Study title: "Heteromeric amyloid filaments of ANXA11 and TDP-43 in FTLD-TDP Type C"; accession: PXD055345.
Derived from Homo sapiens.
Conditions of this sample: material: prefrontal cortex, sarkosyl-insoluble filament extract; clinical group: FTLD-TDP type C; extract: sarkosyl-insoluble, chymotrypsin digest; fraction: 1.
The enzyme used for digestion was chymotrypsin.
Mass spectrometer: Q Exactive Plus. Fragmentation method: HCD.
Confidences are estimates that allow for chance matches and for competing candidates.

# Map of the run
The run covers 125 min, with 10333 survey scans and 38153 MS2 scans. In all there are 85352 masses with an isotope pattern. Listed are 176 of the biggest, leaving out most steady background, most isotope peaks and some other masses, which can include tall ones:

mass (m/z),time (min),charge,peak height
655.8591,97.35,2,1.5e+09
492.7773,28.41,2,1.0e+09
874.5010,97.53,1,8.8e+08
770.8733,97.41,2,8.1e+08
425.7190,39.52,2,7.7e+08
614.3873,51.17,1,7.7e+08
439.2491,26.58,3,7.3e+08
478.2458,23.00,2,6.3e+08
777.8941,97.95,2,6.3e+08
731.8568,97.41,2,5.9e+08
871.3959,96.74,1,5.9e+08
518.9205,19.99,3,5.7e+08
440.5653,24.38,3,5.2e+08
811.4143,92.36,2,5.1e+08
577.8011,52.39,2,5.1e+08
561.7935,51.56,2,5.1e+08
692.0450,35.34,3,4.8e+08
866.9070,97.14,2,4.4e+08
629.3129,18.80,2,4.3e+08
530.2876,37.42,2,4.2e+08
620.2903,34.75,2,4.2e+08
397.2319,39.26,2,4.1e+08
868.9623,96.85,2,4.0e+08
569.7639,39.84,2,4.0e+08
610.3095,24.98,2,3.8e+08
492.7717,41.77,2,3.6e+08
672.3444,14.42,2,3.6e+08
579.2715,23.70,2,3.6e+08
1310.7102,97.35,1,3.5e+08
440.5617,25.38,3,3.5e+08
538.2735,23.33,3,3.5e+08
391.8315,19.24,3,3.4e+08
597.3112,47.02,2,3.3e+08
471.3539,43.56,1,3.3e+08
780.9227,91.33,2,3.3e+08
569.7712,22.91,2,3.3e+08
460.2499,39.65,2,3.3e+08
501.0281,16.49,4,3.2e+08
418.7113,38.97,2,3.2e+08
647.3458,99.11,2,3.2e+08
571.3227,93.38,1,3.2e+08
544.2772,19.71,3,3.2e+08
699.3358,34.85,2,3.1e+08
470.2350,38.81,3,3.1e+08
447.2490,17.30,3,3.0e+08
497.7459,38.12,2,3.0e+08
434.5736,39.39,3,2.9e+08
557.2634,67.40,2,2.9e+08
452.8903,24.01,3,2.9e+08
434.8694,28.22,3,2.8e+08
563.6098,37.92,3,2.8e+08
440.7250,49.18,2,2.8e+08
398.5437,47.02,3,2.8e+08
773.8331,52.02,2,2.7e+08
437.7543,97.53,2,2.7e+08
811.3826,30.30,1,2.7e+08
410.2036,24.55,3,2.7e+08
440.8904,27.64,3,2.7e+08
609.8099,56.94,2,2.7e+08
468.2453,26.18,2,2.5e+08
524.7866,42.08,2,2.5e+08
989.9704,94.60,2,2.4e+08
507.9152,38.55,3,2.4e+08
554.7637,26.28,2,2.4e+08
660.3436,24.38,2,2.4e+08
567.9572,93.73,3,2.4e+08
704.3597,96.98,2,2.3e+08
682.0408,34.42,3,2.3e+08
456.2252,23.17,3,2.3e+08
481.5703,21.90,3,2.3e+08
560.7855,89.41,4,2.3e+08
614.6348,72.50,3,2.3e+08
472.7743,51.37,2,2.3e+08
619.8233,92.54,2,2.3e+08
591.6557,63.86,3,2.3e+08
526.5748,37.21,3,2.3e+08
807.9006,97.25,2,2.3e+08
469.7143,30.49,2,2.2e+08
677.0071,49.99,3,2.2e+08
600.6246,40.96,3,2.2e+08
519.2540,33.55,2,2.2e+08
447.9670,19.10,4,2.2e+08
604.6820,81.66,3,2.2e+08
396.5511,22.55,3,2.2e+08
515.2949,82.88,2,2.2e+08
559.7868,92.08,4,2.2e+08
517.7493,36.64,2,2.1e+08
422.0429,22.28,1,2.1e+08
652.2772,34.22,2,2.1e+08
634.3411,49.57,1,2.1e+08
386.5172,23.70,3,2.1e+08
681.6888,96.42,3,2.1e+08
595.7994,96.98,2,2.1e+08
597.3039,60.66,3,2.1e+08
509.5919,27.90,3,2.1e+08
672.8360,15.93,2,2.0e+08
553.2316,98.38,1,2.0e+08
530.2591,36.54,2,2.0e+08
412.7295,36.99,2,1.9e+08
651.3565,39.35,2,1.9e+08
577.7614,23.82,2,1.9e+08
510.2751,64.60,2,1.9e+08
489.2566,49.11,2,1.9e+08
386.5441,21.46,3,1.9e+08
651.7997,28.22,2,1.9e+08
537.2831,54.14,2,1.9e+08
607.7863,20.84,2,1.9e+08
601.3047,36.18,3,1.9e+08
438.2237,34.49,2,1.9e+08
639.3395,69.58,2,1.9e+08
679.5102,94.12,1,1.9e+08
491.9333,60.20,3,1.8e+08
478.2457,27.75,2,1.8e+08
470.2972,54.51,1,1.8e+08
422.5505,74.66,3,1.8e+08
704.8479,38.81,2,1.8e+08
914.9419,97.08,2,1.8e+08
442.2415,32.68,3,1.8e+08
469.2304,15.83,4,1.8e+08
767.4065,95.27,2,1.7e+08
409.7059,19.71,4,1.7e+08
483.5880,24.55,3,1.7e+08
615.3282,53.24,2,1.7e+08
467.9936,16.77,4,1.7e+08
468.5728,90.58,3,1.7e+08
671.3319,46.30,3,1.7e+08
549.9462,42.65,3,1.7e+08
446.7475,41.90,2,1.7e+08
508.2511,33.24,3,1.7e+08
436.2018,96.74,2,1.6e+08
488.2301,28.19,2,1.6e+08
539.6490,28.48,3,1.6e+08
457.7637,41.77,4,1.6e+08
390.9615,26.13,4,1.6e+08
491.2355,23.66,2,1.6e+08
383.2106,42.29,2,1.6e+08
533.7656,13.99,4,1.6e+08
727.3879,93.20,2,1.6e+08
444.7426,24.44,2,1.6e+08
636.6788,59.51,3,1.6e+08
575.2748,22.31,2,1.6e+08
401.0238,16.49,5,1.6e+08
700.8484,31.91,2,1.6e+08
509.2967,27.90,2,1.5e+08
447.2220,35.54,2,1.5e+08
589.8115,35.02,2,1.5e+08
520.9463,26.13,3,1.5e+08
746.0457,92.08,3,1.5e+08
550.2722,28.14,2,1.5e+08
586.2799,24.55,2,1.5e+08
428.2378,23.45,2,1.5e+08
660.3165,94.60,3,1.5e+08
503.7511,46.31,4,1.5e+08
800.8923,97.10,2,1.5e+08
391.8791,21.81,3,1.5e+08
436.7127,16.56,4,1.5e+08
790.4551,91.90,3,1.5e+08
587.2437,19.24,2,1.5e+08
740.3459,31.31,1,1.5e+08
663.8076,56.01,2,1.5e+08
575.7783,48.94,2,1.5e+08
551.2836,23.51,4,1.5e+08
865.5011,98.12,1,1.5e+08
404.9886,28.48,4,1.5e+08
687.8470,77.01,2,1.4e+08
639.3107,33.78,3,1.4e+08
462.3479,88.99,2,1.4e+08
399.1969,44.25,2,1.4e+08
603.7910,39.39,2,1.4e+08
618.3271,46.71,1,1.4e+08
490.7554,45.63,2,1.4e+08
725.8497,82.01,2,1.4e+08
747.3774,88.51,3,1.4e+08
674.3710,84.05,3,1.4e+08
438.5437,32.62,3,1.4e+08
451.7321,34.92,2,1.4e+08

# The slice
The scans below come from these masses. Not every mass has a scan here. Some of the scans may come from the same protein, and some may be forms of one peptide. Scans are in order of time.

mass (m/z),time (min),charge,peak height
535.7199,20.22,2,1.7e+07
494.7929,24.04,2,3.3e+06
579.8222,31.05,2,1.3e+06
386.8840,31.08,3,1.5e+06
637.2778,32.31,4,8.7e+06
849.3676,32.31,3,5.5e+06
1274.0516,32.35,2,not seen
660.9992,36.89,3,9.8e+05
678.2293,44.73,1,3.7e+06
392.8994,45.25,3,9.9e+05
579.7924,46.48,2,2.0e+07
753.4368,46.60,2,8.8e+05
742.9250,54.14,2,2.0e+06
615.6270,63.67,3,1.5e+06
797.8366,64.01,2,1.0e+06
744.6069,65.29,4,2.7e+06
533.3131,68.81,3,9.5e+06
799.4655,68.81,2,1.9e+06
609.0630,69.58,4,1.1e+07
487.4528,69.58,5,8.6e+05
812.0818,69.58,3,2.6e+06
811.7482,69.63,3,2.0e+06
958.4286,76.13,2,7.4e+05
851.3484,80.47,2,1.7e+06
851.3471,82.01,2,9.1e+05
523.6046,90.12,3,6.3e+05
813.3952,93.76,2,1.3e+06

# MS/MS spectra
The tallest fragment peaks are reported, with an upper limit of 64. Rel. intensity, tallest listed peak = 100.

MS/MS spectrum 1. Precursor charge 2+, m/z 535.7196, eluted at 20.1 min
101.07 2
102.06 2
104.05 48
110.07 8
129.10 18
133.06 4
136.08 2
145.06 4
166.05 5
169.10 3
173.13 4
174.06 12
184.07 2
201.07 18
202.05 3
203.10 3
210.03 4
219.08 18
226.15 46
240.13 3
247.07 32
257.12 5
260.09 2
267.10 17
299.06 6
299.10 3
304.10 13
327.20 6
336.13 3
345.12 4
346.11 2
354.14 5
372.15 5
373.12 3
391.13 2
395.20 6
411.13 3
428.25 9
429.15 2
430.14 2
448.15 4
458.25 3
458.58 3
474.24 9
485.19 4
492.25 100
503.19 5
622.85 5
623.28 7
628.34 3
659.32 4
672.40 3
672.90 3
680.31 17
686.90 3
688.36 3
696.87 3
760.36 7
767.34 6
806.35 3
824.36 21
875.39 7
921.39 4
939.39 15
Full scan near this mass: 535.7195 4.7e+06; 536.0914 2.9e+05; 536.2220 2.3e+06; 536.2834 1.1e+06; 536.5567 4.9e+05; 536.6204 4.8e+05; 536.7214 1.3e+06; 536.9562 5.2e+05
Ion assignments: 166.05 -> y1 +M(+15.99), 267.10 -> y2 +T, 395.20 -> y3 +K, 492.25 -> y4 +P, 680.31 -> y6 +GM, 767.34 -> y7 +S, 824.36 -> y8 +G, 939.39 -> y9 +D, 247.07 -> b2 +MD, 304.10 -> b3 +G, 391.13 -> b4 +S, 448.15 -> b5 +G, 102.06 -> y1-CH4SO, 203.10 -> y2-CH4SO, 428.25 -> y4-CH4SO, 474.24 -> y4-H2O, 760.36 -> y8-CH4SO, 806.35 -> y8-H2O, 875.39 -> y9-CH4SO, 921.39 -> y9-H2O, 373.12 -> b4-H2O, 430.14 -> b5-H2O, 219.08 -> a2, 145.06 -> internal GS, 226.15 -> internal PK, 260.09 -> internal DGS, 327.20 -> internal PKT, 104.05 -> Imm-M
Ranked matches:
1. MDGSGMPKTM(+15.99) [high]
Source protein: Calcium/calmodulin-dependent protein kinase type II subunit delta (CAMK2D, Q13557)

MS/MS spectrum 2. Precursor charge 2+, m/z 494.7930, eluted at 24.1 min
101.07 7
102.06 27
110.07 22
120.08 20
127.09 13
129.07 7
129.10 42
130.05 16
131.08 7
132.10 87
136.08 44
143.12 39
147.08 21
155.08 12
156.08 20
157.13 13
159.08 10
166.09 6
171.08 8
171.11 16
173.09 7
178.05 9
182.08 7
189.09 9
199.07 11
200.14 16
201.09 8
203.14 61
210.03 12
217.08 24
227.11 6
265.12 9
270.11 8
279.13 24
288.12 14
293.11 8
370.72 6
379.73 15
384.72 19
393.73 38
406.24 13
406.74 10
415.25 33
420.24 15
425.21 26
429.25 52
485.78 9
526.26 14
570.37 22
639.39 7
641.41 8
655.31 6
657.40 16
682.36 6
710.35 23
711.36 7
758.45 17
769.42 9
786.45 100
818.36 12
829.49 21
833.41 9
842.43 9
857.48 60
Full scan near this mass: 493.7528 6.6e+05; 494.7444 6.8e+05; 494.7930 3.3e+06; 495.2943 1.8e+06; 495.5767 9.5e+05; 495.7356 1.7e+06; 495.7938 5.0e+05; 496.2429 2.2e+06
Ion assignments: 132.10 -> y1 +L, 203.14 -> y2 +A, 570.37 -> b5, 657.40 -> b6 +S, 786.45 -> b7 +E, 393.73 -> b7^2, 857.48 -> b8 +A, 429.25 -> b8^2, 639.39 -> b6-H2O, 769.42 -> b7-NH3, 384.72 -> b7-H2O^2, 420.24 -> b8-H2O^2, 758.45 -> a7, 829.49 -> a8, 270.11 -> internal ASE-H2O, 288.12 -> internal ASE, 102.06 -> Imm-E
Ranked matches:
1. KRITASEAL [high]
Source protein: Calcium/calmodulin-dependent protein kinase type II subunit delta (CAMK2D, Q13557)

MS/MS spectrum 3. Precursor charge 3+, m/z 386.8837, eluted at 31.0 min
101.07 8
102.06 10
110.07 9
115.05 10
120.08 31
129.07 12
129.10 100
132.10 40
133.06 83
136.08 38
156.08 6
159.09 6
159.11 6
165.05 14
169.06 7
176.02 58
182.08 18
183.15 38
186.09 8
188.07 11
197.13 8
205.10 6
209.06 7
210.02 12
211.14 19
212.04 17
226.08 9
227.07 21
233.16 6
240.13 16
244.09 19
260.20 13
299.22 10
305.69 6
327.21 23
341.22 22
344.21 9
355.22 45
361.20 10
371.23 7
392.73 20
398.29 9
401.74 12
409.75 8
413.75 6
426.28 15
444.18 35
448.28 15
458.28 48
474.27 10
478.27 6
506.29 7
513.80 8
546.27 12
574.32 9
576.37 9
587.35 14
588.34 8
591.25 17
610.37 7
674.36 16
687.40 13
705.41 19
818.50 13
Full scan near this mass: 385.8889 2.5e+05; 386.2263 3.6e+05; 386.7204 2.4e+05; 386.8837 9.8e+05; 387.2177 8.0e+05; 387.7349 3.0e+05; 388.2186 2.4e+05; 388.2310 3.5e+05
Ion assignments: 132.10 -> y1 +L, 260.20 -> y2 +K, 448.28 -> y4 +ST, 576.37 -> y5 +K, 705.41 -> y6 +E, 818.50 -> y7 +L, 409.75 -> y7^2, 458.28 -> y8^2 +P, 244.09 -> b2 +DQ, 687.40 -> y6-H2O, 344.21 -> y6-H2O^2, 513.80 -> y9-NH3^2, 226.08 -> b2-H2O, 227.07 -> b2-NH3, 371.23 -> internal LEK, 101.07 -> Imm-Q, 102.06 -> Imm-E
Ranked matches:
1. DQPLEKSTKL [high]
Source protein: A-kinase anchor protein 10, mitochondrial (AKAP10, O43572)

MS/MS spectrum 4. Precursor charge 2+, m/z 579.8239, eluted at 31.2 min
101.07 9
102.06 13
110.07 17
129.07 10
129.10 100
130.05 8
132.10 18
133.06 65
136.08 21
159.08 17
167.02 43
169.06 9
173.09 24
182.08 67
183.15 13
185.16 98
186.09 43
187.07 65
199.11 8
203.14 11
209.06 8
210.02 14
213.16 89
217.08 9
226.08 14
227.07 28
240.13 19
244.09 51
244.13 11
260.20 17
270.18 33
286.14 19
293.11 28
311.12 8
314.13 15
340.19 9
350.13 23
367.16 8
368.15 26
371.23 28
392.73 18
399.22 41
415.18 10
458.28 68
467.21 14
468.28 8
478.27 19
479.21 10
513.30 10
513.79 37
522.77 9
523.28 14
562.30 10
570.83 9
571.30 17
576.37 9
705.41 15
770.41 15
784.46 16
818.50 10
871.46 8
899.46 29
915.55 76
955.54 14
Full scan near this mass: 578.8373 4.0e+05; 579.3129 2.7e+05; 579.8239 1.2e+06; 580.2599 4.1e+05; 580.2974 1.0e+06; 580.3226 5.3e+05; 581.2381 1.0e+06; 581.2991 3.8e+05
The same neutral mass as scan 3, in a different charge state and at about the same time. The peaks in common include scan 3's b2, y1, y2, y5, y6, y7 and y8^2.
Ion assignments: 132.10 -> y1 +L, 260.20 -> y2 +K, 576.37 -> y5 +KST, 705.41 -> y6 +E, 818.50 -> y7 +L, 915.55 -> y8 +P, 458.28 -> y8^2, 244.09 -> b2 +DQ, 513.30 -> y9-H2O^2, 513.79 -> y9-NH3^2, 226.08 -> b2-H2O, 227.07 -> b2-NH3, 340.19 -> internal PLE, 371.23 -> internal LEK, 468.28 -> internal PLEK, 101.07 -> Imm-Q, 102.06 -> Imm-E
Ranked matches:
1. DQPLEKSTKL [high]
Source protein: A-kinase anchor protein 10, mitochondrial (AKAP10, O43572)

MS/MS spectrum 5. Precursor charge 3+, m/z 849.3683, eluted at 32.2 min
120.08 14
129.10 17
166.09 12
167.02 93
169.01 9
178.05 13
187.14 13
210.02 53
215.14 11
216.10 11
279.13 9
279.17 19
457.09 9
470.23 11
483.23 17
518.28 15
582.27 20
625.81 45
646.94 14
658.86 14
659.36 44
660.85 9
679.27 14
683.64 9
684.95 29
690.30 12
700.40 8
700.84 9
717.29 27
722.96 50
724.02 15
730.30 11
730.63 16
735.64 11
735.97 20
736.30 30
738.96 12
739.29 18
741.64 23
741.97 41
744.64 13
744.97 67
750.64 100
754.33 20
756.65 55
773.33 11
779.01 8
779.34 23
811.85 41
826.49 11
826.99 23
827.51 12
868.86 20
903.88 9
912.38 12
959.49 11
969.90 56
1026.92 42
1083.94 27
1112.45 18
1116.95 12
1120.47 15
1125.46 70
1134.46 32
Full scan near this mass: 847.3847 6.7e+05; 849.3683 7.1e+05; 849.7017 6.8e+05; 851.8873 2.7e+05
Ion assignments: 166.09 -> y1 +F, 279.17 -> y2 +I, 483.23 -> b5, 582.27 -> b11^2, 690.30 -> b13^2 +SE, 754.33 -> b14^2 +Q, 811.85 -> b15^2 +D, 868.86 -> b16^2 +N, 912.38 -> b17^2 +S, 969.90 -> b18^2 +D, 1026.92 -> b19^2 +N, 1083.94 -> b20^2 +N, 1134.46 -> b21^2 +T, 1125.46 -> b21-H2O^2, 120.08 -> Imm-F
Ranked matches:
1. GGPRDQGSRHDSEQDNSDNNTIF [high]
Source protein: RNA-binding protein FUS (FUS, P35637)

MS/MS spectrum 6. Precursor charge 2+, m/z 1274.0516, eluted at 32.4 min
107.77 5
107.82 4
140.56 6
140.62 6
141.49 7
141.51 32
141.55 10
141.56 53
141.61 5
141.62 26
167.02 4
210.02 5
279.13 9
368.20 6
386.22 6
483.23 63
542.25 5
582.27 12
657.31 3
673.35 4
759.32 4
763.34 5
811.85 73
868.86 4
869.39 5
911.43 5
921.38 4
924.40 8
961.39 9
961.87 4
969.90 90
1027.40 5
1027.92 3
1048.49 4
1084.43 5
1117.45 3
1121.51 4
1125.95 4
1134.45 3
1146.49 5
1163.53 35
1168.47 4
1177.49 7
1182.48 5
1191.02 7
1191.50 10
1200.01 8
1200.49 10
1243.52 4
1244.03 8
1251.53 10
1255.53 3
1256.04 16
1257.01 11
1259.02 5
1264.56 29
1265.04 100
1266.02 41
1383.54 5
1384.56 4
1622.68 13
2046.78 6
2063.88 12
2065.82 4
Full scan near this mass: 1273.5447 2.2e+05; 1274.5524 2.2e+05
Ion assignments: 924.40 -> y8, 2063.88 -> y18, 368.20 -> b4, 483.23 -> b5 +D, 911.43 -> b9, 1048.49 -> b10 +H, 1163.53 -> b11 +D, 582.27 -> b11^2, 1622.68 -> b15, 811.85 -> b15^2, 868.86 -> b16^2 +N, 969.90 -> b18^2 +SD, 1134.45 -> b21^2 +NNT, 1191.02 -> b22^2 +I, 1146.49 -> b11-NH3, 961.39 -> b18-NH3^2, 1125.95 -> b21-NH3^2, 1182.48 -> b22-NH3^2, 1264.56 -> parent-H2O^2, 1265.04 -> parent-NH3^2
Ranked matches:
1. GGPRDQGSRHDSEQDNSDNNTIF isolated at M+1 [medium]
2. GGPRDQGSRHDSEQDNSDN(+0.98)NTIF [very low]
Either deamidation, or the instrument picked a heavier isotope.
Source protein: RNA-binding protein FUS (FUS, P35637)

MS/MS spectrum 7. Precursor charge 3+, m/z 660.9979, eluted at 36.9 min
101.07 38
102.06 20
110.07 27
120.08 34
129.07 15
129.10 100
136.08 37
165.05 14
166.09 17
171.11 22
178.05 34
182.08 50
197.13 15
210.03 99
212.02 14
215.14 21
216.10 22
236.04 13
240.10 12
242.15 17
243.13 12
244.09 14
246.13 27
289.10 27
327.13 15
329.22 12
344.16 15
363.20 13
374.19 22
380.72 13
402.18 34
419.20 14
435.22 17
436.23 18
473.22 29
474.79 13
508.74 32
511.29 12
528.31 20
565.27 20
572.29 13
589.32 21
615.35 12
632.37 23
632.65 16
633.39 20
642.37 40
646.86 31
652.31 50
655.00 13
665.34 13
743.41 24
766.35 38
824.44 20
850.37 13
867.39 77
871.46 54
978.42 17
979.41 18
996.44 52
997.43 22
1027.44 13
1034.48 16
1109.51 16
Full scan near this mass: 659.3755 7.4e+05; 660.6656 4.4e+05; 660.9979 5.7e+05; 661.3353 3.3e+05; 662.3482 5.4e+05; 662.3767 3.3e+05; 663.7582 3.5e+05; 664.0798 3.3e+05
Ion assignments: 166.09 -> y1 +F, 565.27 -> y4 +QRD, 652.31 -> y5 +S, 766.35 -> y6 +N, 867.39 -> y7 +T, 996.44 -> y8 +E, 1109.51 -> y9 +L, 329.22 -> b3 +KTV, 528.31 -> b5 +AQ, 615.35 -> b6 +S, 743.41 -> b7 +Q, 871.46 -> b8 +Q, 436.23 -> b8^2, 419.20 -> y3-H2O, 850.37 -> y7-NH3, 978.42 -> y8-H2O, 979.41 -> y8-NH3, 511.29 -> b5-NH3, 363.20 -> b7-H2O^2, 344.16 -> internal QSQ, 101.07 -> Imm-Q, 102.06 -> Imm-E, 120.08 -> Imm-F
Ranked matches:
1. KTVAQSQQLETNSQRDF isolated at M+1 [high]
Source protein: Replication factor C subunit 3 (RFC3, P40938)

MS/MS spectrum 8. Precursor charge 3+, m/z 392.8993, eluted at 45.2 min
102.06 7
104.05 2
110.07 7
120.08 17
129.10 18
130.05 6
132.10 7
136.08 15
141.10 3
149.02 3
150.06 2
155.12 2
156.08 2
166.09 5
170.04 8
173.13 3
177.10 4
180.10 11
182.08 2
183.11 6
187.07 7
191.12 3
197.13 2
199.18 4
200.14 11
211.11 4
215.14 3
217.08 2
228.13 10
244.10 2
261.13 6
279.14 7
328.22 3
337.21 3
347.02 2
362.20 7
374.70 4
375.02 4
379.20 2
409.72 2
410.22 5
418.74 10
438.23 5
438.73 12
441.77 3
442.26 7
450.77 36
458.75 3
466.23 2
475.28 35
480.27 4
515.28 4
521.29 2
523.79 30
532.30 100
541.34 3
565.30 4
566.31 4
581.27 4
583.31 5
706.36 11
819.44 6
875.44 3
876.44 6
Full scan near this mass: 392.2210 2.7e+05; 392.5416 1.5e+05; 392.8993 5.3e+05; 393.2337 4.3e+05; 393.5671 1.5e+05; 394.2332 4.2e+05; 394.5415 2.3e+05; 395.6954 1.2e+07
Ion assignments: 182.08 -> y1 +Y, 362.20 -> y5^2, 418.74 -> y6^2 +I, 475.28 -> y7^2 +L, 532.30 -> y8^2 +N, 228.13 -> b2 +IN, 706.36 -> y5-NH3, 819.44 -> y6-NH3, 523.79 -> y8-NH3^2, 211.11 -> b2-NH3, 200.14 -> a2, 197.13 -> internal IT-H2O, 215.14 -> internal IT, 328.22 -> internal LIT, 136.08 -> Imm-Y
Ranked matches:
1. INLITRQRY [medium]
2. INLLFSRRAS [very low]
The evidence is split between these peptides.
Source protein: Pro-neuropeptide Y (NPY, P01303), if the peptide is right

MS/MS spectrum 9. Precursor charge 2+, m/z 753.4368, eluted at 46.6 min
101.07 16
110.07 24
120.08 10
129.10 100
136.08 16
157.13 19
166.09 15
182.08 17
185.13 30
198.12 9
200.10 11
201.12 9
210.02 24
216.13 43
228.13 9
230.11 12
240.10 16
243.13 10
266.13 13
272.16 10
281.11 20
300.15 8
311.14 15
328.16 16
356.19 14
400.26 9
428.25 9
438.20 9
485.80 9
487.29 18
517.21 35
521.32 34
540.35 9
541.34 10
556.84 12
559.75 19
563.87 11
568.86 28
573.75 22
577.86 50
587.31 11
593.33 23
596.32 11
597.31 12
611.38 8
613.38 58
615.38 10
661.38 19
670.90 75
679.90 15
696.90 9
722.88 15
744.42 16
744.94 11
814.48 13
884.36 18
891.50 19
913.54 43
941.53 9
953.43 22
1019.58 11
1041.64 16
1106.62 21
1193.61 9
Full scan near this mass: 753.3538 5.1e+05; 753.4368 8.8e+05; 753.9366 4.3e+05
Ion assignments: 166.09 -> y1 +F, 281.11 -> y2 +D, 593.33 -> y5 +KLA, 891.50 -> y9, 1019.58 -> y10 +K, 1106.62 -> y11 +S, 661.38 -> y13^2 +SK, 696.90 -> y14^2 +A, 185.13 -> b2 +LA, 272.16 -> b3 +S, 400.26 -> b4 +K, 487.29 -> b5 +S, 615.38 -> b6 +K, 814.48 -> b9 +GAA, 913.54 -> b10 +V, 1041.64 -> b11 +K, 521.32 -> b11^2, 577.86 -> b12^2 +L, 613.38 -> b13^2 +A, 670.90 -> b14^2 +D, 568.86 -> b12-H2O^2, 157.13 -> a2, 744.42 -> parent-H2O^2, 198.12 -> internal SK-H2O, 200.10 -> internal GAA, 216.13 -> internal SK, 300.15 -> internal LAD, 428.25 -> internal KLAD, 120.08 -> Imm-F
Ranked matches:
1. LASKSKGAAVKLADF [high]
Source protein: Calcium/calmodulin-dependent protein kinase type II subunit delta (CAMK2D, Q13557)

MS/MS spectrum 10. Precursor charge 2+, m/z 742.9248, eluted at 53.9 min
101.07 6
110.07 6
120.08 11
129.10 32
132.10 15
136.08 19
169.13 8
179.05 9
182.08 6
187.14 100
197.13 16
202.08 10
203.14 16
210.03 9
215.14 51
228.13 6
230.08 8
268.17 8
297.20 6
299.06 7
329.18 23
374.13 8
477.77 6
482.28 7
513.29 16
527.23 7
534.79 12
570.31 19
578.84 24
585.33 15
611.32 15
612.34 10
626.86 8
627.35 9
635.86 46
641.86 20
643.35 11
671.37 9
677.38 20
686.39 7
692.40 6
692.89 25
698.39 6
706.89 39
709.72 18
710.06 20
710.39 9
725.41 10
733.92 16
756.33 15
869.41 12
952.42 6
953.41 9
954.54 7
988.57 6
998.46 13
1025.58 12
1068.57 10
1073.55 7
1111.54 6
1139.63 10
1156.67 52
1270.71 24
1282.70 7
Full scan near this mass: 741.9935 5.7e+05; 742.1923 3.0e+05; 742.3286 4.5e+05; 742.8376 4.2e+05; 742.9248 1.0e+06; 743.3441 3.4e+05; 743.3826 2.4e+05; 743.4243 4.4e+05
Relative to scan 2, this peptide measures about 496.26 Da heavier. Recurring here: scan 2's y1 and y2. Shifted by that mass, divided by the ion's charge: that scan's b7 to 1282.70 (b12 here), b7^2 to 641.86 (b12^2 here), b8^2 to 677.38 (b13^2 here).
Ion assignments: 132.10 -> y1 +L, 203.14 -> y2 +A, 988.57 -> y9, 1156.67 -> y11 +PA, 578.84 -> y11^2, 1270.71 -> y12 +N, 635.86 -> y12^2, 692.40 -> y13^2 +I, 215.14 -> b2 +TI, 329.18 -> b3 +N, 1282.70 -> b12, 641.86 -> b12^2, 677.38 -> b13^2 +A, 626.86 -> y12-H2O^2, 197.13 -> b2-H2O, 187.14 -> a2, 733.92 -> parent-H2O^2, 228.13 -> internal IN
Ranked matches:
1. TINPAKRITASEAL [fairly high]
Source protein: Calcium/calmodulin-dependent protein kinase type II subunit delta (CAMK2D, Q13557)

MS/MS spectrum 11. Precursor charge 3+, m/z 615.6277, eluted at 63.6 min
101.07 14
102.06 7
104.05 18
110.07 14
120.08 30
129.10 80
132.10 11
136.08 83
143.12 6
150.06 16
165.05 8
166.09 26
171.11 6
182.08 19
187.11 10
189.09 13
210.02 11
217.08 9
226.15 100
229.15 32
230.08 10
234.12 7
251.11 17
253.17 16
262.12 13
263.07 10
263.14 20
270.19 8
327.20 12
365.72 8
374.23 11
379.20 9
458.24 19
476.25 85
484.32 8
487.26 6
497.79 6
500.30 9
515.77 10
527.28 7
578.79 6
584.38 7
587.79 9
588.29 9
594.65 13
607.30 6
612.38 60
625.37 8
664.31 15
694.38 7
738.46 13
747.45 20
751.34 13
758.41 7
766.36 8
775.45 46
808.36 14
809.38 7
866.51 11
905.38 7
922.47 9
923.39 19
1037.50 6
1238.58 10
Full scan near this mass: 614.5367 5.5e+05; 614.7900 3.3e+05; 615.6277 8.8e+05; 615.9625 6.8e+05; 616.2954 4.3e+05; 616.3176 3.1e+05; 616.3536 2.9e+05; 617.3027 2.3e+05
Ion assignments: 150.06 -> y1 +M, 251.11 -> y2 +T, 379.20 -> y3 +K, 476.25 -> y4 +P, 607.30 -> y5 +M, 664.31 -> y6 +G, 751.34 -> y7 +S, 808.36 -> y8 +G, 923.39 -> y9 +D, 270.19 -> b2 +IR, 484.32 -> b4 +LT, 612.38 -> b5 +Q, 775.45 -> b6 +Y, 922.47 -> b7 +M(+15.99), 1037.50 -> b8 +D, 1238.58 -> b11 +GSG, 458.24 -> y4-H2O, 905.38 -> y9-H2O, 253.17 -> b2-NH3, 758.41 -> b6-NH3, 584.38 -> a5, 747.45 -> a6, 226.15 -> internal PK, 263.07 -> internal M(+15.99)D, 327.20 -> internal PKT, 101.07 -> Imm-Q, 104.05 -> Imm-M, 136.08 -> Imm-Y
Ranked matches:
1. IRLTQYM(+15.99)DGSGMPKTM [high]
Source protein: Calcium/calmodulin-dependent protein kinase type II subunit delta (CAMK2D, Q13557)

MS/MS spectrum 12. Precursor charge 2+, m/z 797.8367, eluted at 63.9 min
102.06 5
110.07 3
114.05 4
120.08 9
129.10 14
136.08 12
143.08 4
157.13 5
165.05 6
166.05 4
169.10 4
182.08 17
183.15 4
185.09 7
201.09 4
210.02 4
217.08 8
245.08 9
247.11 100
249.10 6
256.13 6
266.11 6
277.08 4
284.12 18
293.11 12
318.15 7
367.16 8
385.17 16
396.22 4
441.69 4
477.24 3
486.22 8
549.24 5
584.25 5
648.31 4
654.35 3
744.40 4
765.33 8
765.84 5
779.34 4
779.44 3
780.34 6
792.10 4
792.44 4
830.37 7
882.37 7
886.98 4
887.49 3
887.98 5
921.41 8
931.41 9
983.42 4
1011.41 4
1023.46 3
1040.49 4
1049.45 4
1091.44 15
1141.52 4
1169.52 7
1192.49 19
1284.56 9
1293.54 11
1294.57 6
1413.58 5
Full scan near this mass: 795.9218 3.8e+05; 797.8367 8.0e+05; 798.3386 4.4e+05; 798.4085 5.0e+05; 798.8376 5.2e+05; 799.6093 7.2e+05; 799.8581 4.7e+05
Ion assignments: 182.08 -> y1 +Y, 830.37 -> y6, 931.41 -> y7 +T, 1091.44 -> y8 +C(+57.02), 1192.49 -> y9 +T, 1293.54 -> y10 +T, 114.05 -> b1 +(+42.01)-A, 201.09 -> b2 +S, 921.41 -> b8, 1169.52 -> b10 +FT, 1284.56 -> b11 +D, 1413.58 -> b12 +E, 293.11 -> y2-H2O, 284.12 -> b3-H2O, 385.17 -> b4-H2O, 486.22 -> b5-H2O, 1141.52 -> a10, 102.06 -> Imm-E, 120.08 -> Imm-F, 136.08 -> Imm-Y
Ranked matches:
1. (+42.01)-ASTTTC(+57.02)TRFTDEY [high]
Source protein: Calcium/calmodulin-dependent protein kinase type II subunit delta (CAMK2D, Q13557)

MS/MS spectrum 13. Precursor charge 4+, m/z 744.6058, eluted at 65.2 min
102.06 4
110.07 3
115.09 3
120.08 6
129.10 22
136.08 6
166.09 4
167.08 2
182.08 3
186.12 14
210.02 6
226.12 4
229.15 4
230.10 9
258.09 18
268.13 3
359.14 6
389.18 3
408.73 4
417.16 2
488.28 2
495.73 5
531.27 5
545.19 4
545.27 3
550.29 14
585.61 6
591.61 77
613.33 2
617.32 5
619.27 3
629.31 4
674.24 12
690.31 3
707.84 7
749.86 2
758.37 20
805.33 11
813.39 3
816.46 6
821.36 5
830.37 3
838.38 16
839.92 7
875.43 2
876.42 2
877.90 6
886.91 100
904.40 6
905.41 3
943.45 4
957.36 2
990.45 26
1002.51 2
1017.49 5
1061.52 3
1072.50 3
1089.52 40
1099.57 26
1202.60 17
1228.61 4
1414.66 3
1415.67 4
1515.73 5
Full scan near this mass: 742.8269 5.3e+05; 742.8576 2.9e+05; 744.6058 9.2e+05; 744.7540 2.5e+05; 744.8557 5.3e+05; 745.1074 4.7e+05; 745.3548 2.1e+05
Ion assignments: -
Ranked matches: unassigned
Some peaks fit a peptide that may have been co-isolated: GKPQYTEADVIPC(+57.02)TGEEPGEAKEREAL [z=4] - 186.12 -> b2, 488.28 -> y4, 617.32 -> y5, 816.46 -> y7, 875.43 -> b8, 990.45 -> b9, 1089.52 -> b10, 1099.57 -> y10, 1202.60 -> b11, 1228.61 -> y11, 1515.73 -> y14

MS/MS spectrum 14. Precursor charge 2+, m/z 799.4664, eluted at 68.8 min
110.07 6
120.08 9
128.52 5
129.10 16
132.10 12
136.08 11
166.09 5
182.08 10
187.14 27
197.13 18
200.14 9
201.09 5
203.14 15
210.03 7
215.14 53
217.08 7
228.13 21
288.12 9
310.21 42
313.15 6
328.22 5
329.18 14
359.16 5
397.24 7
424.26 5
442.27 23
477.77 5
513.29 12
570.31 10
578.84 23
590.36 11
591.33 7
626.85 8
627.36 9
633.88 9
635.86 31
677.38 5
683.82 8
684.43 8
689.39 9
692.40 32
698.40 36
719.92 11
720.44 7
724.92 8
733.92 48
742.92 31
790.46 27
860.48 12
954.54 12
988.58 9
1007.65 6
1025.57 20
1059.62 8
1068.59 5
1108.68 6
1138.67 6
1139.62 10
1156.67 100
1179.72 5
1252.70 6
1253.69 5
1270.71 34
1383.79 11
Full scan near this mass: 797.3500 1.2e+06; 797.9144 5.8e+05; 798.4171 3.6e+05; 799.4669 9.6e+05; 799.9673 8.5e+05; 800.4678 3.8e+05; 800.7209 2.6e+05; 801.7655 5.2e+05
Compared with scan 10, this peptide measures about 113.08 Da heavier. The peaks in common include scan 10's y1, y2, y9, y11, y11^2, y12, y12^2 and y13^2. Moved by the same mass, divided by the ion's charge: that scan's b2 to 328.22 (b3 here), b3 to 442.27 (b4 here), b12^2 to 698.40 (b13^2 here), b13^2 to 733.92 (b14^2 here).
Ion assignments: 132.10 -> y1 +L, 203.14 -> y2 +A, 860.48 -> y8, 988.58 -> y9 +K, 1059.62 -> y10 +A, 1156.67 -> y11 +P, 578.84 -> y11^2, 1270.71 -> y12 +N, 635.86 -> y12^2, 1383.79 -> y13 +I, 692.40 -> y13^2, 742.92 -> y14^2 +T, 215.14 -> b2 +LT, 328.22 -> b3 +I, 442.27 -> b4 +N, 1108.68 -> b10, 1179.72 -> b11 +A, 590.36 -> b11^2, 633.88 -> b12^2 +S, 698.40 -> b13^2 +E, 733.92 -> b14^2 +A, 1138.67 -> y11-H2O, 1252.70 -> y12-H2O, 1253.69 -> y12-NH3, 626.85 -> y12-H2O^2, 197.13 -> b2-H2O, 310.21 -> b3-H2O, 424.26 -> b4-H2O, 720.44 -> b7-H2O, 689.39 -> b13-H2O^2, 724.92 -> b14-H2O^2, 187.14 -> a2, 790.46 -> parent-H2O^2, 200.14 -> internal AK, 201.09 -> internal EA, 217.08 -> internal SE, 228.13 -> internal IN, 288.12 -> internal ASE, 329.18 -> internal TIN, 359.16 -> internal ASEA
Ranked matches:
1. LTINPAKRITASEAL [high]
Source protein: Calcium/calmodulin-dependent protein kinase type II subunit delta (CAMK2D, Q13557)

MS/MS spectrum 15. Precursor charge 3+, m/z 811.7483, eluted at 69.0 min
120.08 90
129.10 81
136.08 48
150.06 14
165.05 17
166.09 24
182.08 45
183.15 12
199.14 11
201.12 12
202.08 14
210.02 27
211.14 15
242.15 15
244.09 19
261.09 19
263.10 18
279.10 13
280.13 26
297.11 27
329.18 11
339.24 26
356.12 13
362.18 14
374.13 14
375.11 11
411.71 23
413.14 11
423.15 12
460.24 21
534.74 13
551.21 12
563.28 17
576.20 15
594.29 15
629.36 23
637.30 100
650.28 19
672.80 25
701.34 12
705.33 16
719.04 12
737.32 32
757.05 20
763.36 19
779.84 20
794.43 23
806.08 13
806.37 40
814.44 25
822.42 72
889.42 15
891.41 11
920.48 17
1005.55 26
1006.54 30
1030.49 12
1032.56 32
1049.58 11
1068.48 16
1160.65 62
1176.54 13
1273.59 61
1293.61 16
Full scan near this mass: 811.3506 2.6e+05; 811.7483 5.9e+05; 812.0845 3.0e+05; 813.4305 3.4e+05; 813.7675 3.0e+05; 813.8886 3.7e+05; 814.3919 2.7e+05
Ion assignments: 166.09 -> y1 +F, 280.13 -> y2 +N, 594.29 -> y5 +GKE, 806.37 -> y7 +PN(+0.98), 1176.54 -> y10 +PC(+57.02)I, 1273.59 -> y11 +P, 637.30 -> y11^2, 701.34 -> y12^2 +K, 362.18 -> b7^2, 822.42 -> b8 +V, 411.71 -> b8^2, 460.24 -> b9^2 +P, 1032.56 -> b10 +I, 1160.65 -> b11 +K, 629.36 -> b12^2 +P, 814.44 -> b15^2 +PC(+57.02)I, 920.48 -> b17^2 +PN(+0.98), 263.10 -> y2-NH3, 794.43 -> a8, 806.08 -> parent-NH3^3, 183.15 -> internal PI-CO, 201.12 -> internal TV, 211.14 -> internal PI, 244.09 -> internal EN, 339.24 -> internal PIK, 120.08 -> Imm-F
Ranked matches:
1. HRSGSPTVPIKPPC(+57.02)IPN(+0.98)GKENF [fairly high]
Source protein: Calcium/calmodulin-dependent protein kinase type II subunit delta (CAMK2D, Q13557)

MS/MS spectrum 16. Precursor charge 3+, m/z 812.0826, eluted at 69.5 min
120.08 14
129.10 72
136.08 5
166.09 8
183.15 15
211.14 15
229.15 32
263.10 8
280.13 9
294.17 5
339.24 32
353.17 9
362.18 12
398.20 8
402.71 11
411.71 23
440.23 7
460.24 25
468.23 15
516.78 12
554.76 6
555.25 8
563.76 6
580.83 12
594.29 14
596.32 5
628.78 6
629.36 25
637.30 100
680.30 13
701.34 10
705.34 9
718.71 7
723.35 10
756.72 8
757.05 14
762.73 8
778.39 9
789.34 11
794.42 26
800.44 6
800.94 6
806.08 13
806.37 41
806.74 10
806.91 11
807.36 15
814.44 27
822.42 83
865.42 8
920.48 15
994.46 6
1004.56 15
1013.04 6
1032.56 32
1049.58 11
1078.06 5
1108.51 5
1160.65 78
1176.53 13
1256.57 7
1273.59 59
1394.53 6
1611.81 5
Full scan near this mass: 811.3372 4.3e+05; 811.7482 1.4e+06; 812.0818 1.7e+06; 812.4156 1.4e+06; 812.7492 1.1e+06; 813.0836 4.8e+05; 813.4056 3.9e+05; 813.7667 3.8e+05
Ion assignments: 166.09 -> y1 +F, 280.13 -> y2 +N, 594.29 -> y5 +GKE, 806.37 -> y7 +PN(+0.98), 1176.53 -> y10 +PC(+57.02)I, 1273.59 -> y11 +P, 637.30 -> y11^2, 701.34 -> y12^2 +K, 1611.81 -> y14 +PI, 294.17 -> b2 +HR, 723.35 -> b7, 362.18 -> b7^2, 822.42 -> b8 +V, 411.71 -> b8^2, 460.24 -> b9^2 +P, 1032.56 -> b10 +I, 516.78 -> b10^2, 1160.65 -> b11 +K, 580.83 -> b11^2, 629.36 -> b12^2 +P, 814.44 -> b15^2 +PC(+57.02)I, 920.48 -> b17^2 +PN(+0.98), 1013.04 -> b19^2 +GK, 263.10 -> y2-NH3, 789.34 -> y7-NH3, 1256.57 -> y11-NH3, 628.78 -> y11-NH3^2, 705.34 -> b7-H2O, 353.17 -> b7-H2O^2, 402.71 -> b8-H2O^2, 794.42 -> a8, 1004.56 -> a10, 806.08 -> parent-NH3^3, 183.15 -> internal PI-CO, 211.14 -> internal PI, 339.24 -> internal PIK, 398.20 -> internal PN(+0.98)GK, 468.23 -> internal PPC(+57.02)I, 680.30 -> internal PPC(+57.02)IPN(+0.98), 120.08 -> Imm-F
Ranked matches:
1. HRSGSPTVPIKPPC(+57.02)IPN(+0.98)GKENF isolated at M+1 [fairly high]
Source protein: Calcium/calmodulin-dependent protein kinase type II subunit delta (CAMK2D, Q13557)

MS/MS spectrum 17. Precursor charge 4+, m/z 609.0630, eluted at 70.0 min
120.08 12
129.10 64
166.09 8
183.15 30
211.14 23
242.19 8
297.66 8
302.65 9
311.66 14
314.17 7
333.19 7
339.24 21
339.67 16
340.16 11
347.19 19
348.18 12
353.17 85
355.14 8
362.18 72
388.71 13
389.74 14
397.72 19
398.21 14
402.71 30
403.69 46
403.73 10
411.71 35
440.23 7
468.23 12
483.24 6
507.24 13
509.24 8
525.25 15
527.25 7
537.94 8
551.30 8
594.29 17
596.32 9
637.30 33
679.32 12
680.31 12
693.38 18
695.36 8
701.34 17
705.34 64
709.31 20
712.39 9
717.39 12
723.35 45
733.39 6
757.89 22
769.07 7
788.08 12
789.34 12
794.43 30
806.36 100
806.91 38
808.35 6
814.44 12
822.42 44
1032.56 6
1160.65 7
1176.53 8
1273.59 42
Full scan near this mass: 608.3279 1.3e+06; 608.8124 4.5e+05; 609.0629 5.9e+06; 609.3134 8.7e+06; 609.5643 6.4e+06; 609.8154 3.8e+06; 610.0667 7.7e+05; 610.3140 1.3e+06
The same neutral mass as scan 15, in a different charge state. Recurring here: scan 15's b15^2, y1, y5, y7, y10, y11, y11^2 and y12^2.
Ion assignments: 166.09 -> y1 +F, 594.29 -> y5, 709.31 -> y6 +N(+0.98), 806.36 -> y7 +P, 403.69 -> y7^2, 1176.53 -> y10 +PC(+57.02)I, 1273.59 -> y11 +P, 637.30 -> y11^2, 701.34 -> y12^2 +K, 537.94 -> y14^3 +PI, 525.25 -> b5, 311.66 -> b6^2 +P, 723.35 -> b7 +T, 362.18 -> b7^2, 822.42 -> b8 +V, 411.71 -> b8^2, 1032.56 -> b10 +PI, 1160.65 -> b11 +K, 757.89 -> b14^2 +PPC(+57.02), 814.44 -> b15^2 +I, 789.34 -> y7-NH3, 507.24 -> b5-H2O, 302.65 -> b6-H2O^2, 705.34 -> b7-H2O, 353.17 -> b7-H2O^2, 402.71 -> b8-H2O^2, 695.36 -> a7, 794.43 -> a8, 183.15 -> internal PI-CO, 211.14 -> internal PI, 242.19 -> internal IK, 339.24 -> internal PIK, 355.14 -> internal PPC(+57.02), 468.23 -> internal PPC(+57.02)I, 483.24 -> internal KPPC(+57.02), 527.25 -> internal PN(+0.98)GKE, 680.31 -> internal PPC(+57.02)IPN(+0.98), 693.38 -> internal PIKPPC(+57.02), 120.08 -> Imm-F
Ranked matches:
1. HRSGSPTVPIKPPC(+57.02)IPN(+0.98)GKENF [fairly high]
Source protein: Calcium/calmodulin-dependent protein kinase type II subunit delta (CAMK2D, Q13557)

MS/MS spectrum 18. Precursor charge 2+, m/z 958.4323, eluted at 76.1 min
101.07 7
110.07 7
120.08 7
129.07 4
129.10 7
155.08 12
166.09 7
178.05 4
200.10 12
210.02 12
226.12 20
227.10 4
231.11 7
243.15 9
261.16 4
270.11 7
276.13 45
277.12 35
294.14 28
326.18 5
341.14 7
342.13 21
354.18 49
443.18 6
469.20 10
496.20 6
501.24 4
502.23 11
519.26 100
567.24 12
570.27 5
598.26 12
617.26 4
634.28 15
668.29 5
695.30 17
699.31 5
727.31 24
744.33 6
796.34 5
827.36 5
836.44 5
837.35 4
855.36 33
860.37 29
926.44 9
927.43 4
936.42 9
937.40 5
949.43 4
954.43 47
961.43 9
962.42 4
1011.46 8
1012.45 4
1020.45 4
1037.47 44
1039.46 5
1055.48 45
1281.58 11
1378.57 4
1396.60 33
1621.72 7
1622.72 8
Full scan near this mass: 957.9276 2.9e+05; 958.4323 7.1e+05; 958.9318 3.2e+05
Ion assignments: 166.09 -> y1 +F, 294.14 -> y2 +Q, 519.26 -> y5 +PGA, 634.28 -> y6 +D, 860.37 -> y8 +PE, 961.43 -> y9 +T, 598.26 -> b5, 727.31 -> b6 +E, 855.36 -> b7 +Q, 954.43 -> b8 +V, 1055.48 -> b9 +T, 1281.58 -> b11 +PE, 1396.60 -> b12 +D, 1621.72 -> b15 +PGA, 276.13 -> y2-H2O, 277.12 -> y2-NH3, 502.23 -> y5-NH3, 617.26 -> y6-NH3, 837.35 -> b7-H2O, 936.42 -> b8-H2O, 937.40 -> b8-NH3, 469.20 -> b8-NH3^2, 1037.47 -> b9-H2O, 570.27 -> a5, 699.31 -> a6, 827.36 -> a7, 926.44 -> a8, 129.07 -> internal GA, 155.08 -> internal PG, 200.10 -> internal AQ, 226.12 -> internal PGA, 227.10 -> internal PE, 270.11 -> internal DPG, 341.14 -> internal DPGA, 342.13 -> internal PED, 354.18 -> internal PGAQ, 443.18 -> internal TPED, 496.20 -> internal PEDPG, 567.24 -> internal PEDPGA, 101.07 -> Imm-Q, 110.07 -> Imm-H, 120.08 -> Imm-F, 1622.72 -> b15 isotope
Ranked matches:
1. TMLDHEQVTPEDPGAQF isolated at M+1 [high]
Source protein: SUMO-activating enzyme subunit 1 (SAE1, Q9UBE0)

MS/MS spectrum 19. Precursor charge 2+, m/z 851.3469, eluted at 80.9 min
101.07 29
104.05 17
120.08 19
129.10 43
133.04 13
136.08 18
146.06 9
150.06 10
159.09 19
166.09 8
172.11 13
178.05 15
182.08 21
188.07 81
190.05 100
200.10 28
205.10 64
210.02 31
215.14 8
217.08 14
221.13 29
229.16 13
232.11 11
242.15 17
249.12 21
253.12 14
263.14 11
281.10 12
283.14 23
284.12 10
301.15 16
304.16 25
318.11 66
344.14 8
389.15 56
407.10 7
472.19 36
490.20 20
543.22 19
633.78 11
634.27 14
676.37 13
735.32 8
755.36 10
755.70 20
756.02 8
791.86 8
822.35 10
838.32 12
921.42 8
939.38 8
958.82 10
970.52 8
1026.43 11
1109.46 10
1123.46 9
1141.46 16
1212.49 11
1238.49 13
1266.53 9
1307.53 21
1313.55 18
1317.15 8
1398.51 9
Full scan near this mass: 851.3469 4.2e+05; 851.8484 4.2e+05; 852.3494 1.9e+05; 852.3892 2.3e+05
Ion assignments: 205.10 -> y1 +W, 304.16 -> y2 +V, 1026.43 -> y8, 1141.46 -> y9 +D, 1212.49 -> y10 +A, 1313.55 -> y11 +T, 190.05 -> b1 +(+42.01)-M(+15.99), 318.11 -> b2 +Q, 389.15 -> b3 +A, 490.20 -> b4 +T, 1238.49 -> b11, 472.19 -> b4-H2O, 543.22 -> b5-H2O, 172.11 -> internal QA-CO, 200.10 -> internal QA, 283.14 -> internal QAT-H2O, 301.15 -> internal QAT, 407.10 -> internal MDC(+57.02), 101.07 -> Imm-Q, 104.05 -> Imm-M, 133.04 -> Imm-C(cam), 159.09 -> Imm-W
Ranked matches:
1. (+42.01)-M(+15.99)QATADSTKMDC(+57.02)VW [high]
Source protein: Isoform RTN1-C of Reticulon-1 (RTN1, Q16799-3)

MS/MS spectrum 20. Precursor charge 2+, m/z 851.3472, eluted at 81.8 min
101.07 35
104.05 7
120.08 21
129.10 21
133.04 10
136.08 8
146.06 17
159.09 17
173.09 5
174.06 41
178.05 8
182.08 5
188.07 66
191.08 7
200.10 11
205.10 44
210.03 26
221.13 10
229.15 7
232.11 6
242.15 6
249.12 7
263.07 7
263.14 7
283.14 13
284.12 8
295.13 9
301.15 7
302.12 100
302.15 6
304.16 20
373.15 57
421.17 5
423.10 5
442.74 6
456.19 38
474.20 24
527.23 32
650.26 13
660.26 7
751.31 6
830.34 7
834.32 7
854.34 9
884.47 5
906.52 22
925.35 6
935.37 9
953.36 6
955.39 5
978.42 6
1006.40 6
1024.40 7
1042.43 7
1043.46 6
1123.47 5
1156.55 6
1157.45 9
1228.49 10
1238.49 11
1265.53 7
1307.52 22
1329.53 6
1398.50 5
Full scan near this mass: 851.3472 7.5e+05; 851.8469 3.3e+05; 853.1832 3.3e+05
The same precursor as scan 19. A modification may sit on another residue here, which would move the fragments between the two sites. Shared peaks include that scan's b11, y1 and y2.
Ion assignments: 205.10 -> y1 +W, 304.16 -> y2 +V, 955.39 -> y7, 1042.43 -> y8 +S, 1157.45 -> y9 +D, 1228.49 -> y10 +A, 1329.53 -> y11 +T, 174.06 -> b1 +(+42.01)-M, 302.12 -> b2 +Q, 373.15 -> b3 +A, 474.20 -> b4 +T, 660.26 -> b6 +AD, 1123.47 -> b10, 1238.49 -> b11 +D, 978.42 -> y8-CH4SO, 456.19 -> b4-H2O, 527.23 -> b5-H2O, 830.34 -> b8-H2O, 146.06 -> a1, 173.09 -> internal AT, 200.10 -> internal QA, 263.07 -> internal M(+15.99)D, 283.14 -> internal QAT-H2O, 301.15 -> internal QAT, 423.10 -> internal M(+15.99)DC(+57.02), 101.07 -> Imm-Q, 104.05 -> Imm-M, 133.04 -> Imm-C(cam), 159.09 -> Imm-W
Ranked matches:
1. (+42.01)-MQATADSTKM(+15.99)DC(+57.02)VW [high]
Source protein: Isoform RTN1-C of Reticulon-1 (RTN1, Q16799-3)

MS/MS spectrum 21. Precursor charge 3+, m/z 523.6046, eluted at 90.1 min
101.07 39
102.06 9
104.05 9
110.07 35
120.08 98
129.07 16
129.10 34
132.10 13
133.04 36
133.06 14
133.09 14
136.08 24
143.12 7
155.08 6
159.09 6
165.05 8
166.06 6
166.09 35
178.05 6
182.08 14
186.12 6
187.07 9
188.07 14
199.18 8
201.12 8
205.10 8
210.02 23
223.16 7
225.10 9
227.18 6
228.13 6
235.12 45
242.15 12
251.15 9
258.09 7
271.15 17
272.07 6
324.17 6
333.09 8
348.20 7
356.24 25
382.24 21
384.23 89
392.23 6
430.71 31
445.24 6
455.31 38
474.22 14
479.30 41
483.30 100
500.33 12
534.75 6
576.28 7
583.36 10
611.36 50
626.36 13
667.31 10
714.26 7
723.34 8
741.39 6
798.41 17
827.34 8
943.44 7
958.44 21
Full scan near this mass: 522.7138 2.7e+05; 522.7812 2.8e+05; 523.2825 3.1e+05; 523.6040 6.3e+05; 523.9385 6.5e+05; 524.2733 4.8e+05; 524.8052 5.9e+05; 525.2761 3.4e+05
Ion assignments: 132.10 -> y1 +L, 382.24 -> y3 +HL, 479.30 -> y4 +P, 626.36 -> y5 +F, 741.39 -> y6 +D, 798.41 -> y7 +G, 958.44 -> y8 +C(+57.02), 271.15 -> b2 +RN, 384.23 -> b3 +L, 483.30 -> b4 +V, 242.15 -> b4^2, 611.36 -> b5 +Q, 943.44 -> b8 +C(+57.02)GD, 227.18 -> y2-H2O, 534.75 -> y9-H2O^2, 356.24 -> a3, 455.31 -> a4, 583.36 -> a5, 223.16 -> internal HL-CO, 228.13 -> internal NL, 235.12 -> internal PH, 251.15 -> internal HL, 333.09 -> internal C(+57.02)GD, 348.20 -> internal PHL, 101.07 -> Imm-Q, 110.07 -> Imm-H, 120.08 -> Imm-F, 133.04 -> Imm-C(cam)
Ranked matches:
1. RNLVQC(+57.02)GDFPHLL [high]
Source protein: Replication factor C subunit 3 (RFC3, P40938)

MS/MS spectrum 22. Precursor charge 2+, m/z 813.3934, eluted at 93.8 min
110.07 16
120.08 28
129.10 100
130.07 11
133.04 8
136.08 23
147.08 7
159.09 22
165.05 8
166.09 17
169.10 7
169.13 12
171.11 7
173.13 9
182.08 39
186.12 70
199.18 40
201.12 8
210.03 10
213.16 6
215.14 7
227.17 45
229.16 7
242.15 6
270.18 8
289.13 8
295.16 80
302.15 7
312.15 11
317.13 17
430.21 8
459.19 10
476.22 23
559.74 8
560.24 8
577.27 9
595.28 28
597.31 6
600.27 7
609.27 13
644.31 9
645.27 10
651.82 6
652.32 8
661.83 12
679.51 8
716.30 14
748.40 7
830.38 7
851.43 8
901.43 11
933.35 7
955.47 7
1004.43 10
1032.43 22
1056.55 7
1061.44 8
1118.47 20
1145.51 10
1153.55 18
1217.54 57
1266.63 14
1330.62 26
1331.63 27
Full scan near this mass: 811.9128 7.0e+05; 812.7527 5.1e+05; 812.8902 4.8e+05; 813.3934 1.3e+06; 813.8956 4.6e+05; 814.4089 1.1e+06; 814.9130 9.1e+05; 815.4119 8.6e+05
Ion assignments: 182.08 -> y1 +Y, 295.16 -> y2 +L, 186.12 -> b2 +GK, 644.31 -> b6, 830.38 -> b7 +W, 901.43 -> b8 +A, 1061.44 -> b9 +C(+57.02), 1118.47 -> b10 +G, 559.74 -> b10^2, 1217.54 -> b11 +V, 609.27 -> b11^2, 1330.62 -> b12 +I, 169.10 -> b2-NH3, 1153.55 -> b11-CH4SO, 600.27 -> b11-H2O^2, 1266.63 -> b12-CH4SO, 270.18 -> internal GVI, 312.15 -> internal PVD, 317.13 -> internal C(+57.02)GV, 430.21 -> internal C(+57.02)GVI, 459.19 -> internal PVDM(+15.99), 645.27 -> internal PVDM(+15.99)W, 716.30 -> internal PVDM(+15.99)WA, 133.04 -> Imm-C(cam), 136.08 -> Imm-Y, 159.09 -> Imm-W, 560.24 -> b10^2 isotope, 1331.63 -> b12 isotope
Ranked matches:
1. GKPVDM(+15.99)WAC(+57.02)GVILY isolated at M+1 [high]
Source protein: Calcium/calmodulin-dependent protein kinase type II subunit delta (CAMK2D, Q13557)

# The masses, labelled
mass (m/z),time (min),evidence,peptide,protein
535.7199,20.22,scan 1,MDGSGMPKTM(+15.99),CAMK2D
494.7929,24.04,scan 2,KRITASEAL,CAMK2D
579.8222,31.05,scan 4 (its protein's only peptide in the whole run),DQPLEKSTKL,AKAP10 (rests on one peptide)
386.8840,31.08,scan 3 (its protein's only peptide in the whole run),DQPLEKSTKL,AKAP10 (rests on one peptide)
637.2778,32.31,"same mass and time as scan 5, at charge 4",GGPRDQGSRHDSEQDNSDNNTIF,FUS
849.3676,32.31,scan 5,GGPRDQGSRHDSEQDNSDNNTIF,FUS
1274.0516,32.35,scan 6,GGPRDQGSRHDSEQDNSDNNTIF isolated at M+1 (uncertain),FUS
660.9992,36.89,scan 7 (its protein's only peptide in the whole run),KTVAQSQQLETNSQRDF isolated at M+1,RFC3 (rests on one peptide)
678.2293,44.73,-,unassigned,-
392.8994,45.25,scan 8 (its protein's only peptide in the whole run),INLITRQRY (uncertain),"NPY, if the peptide is right (rests on one peptide)"
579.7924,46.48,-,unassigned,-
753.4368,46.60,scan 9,LASKSKGAAVKLADF,CAMK2D
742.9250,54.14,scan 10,TINPAKRITASEAL,CAMK2D
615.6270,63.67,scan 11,IRLTQYM(+15.99)DGSGMPKTM,CAMK2D
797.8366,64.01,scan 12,(+42.01)-ASTTTC(+57.02)TRFTDEY,CAMK2D
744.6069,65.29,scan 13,unassigned,-
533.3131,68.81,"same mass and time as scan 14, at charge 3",LTINPAKRITASEAL,CAMK2D
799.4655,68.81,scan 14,LTINPAKRITASEAL,CAMK2D
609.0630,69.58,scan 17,HRSGSPTVPIKPPC(+57.02)IPN(+0.98)GKENF,CAMK2D
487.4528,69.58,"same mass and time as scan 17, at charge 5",HRSGSPTVPIKPPC(+57.02)IPN(+0.98)GKENF,CAMK2D
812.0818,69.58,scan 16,HRSGSPTVPIKPPC(+57.02)IPN(+0.98)GKENF isolated at M+1,CAMK2D
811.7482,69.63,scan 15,HRSGSPTVPIKPPC(+57.02)IPN(+0.98)GKENF,CAMK2D
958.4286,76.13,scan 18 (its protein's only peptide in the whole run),TMLDHEQVTPEDPGAQF isolated at M+1,SAE1 (rests on one peptide)
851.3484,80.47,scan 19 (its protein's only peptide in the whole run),(+42.01)-M(+15.99)QATADSTKMDC(+57.02)VW,RTN1 (rests on one peptide)
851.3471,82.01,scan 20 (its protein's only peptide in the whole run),(+42.01)-MQATADSTKM(+15.99)DC(+57.02)VW,RTN1 (rests on one peptide)
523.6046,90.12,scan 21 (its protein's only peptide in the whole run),RNLVQC(+57.02)GDFPHLL,RFC3 (rests on one peptide)
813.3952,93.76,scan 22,GKPVDM(+15.99)WAC(+57.02)GVILY isolated at M+1,CAMK2D

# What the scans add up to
- Scans 1, 2, 9, 10, 11, 12, 14, 15, 16, 17 and 22: 9 peptides of Calcium/calmodulin-dependent protein kinase type II subunit delta (CAMK2D, Q13557). These scans cover residues 2-14, 144-158, 192-205, 253-267, 432-447 and 468-489 of its 499 residues.
- Scans 7 and 21: 2 peptides of Replication factor C subunit 3 (RFC3, P40938). These scans cover residues 27-39 and 113-129 of its 356 residues.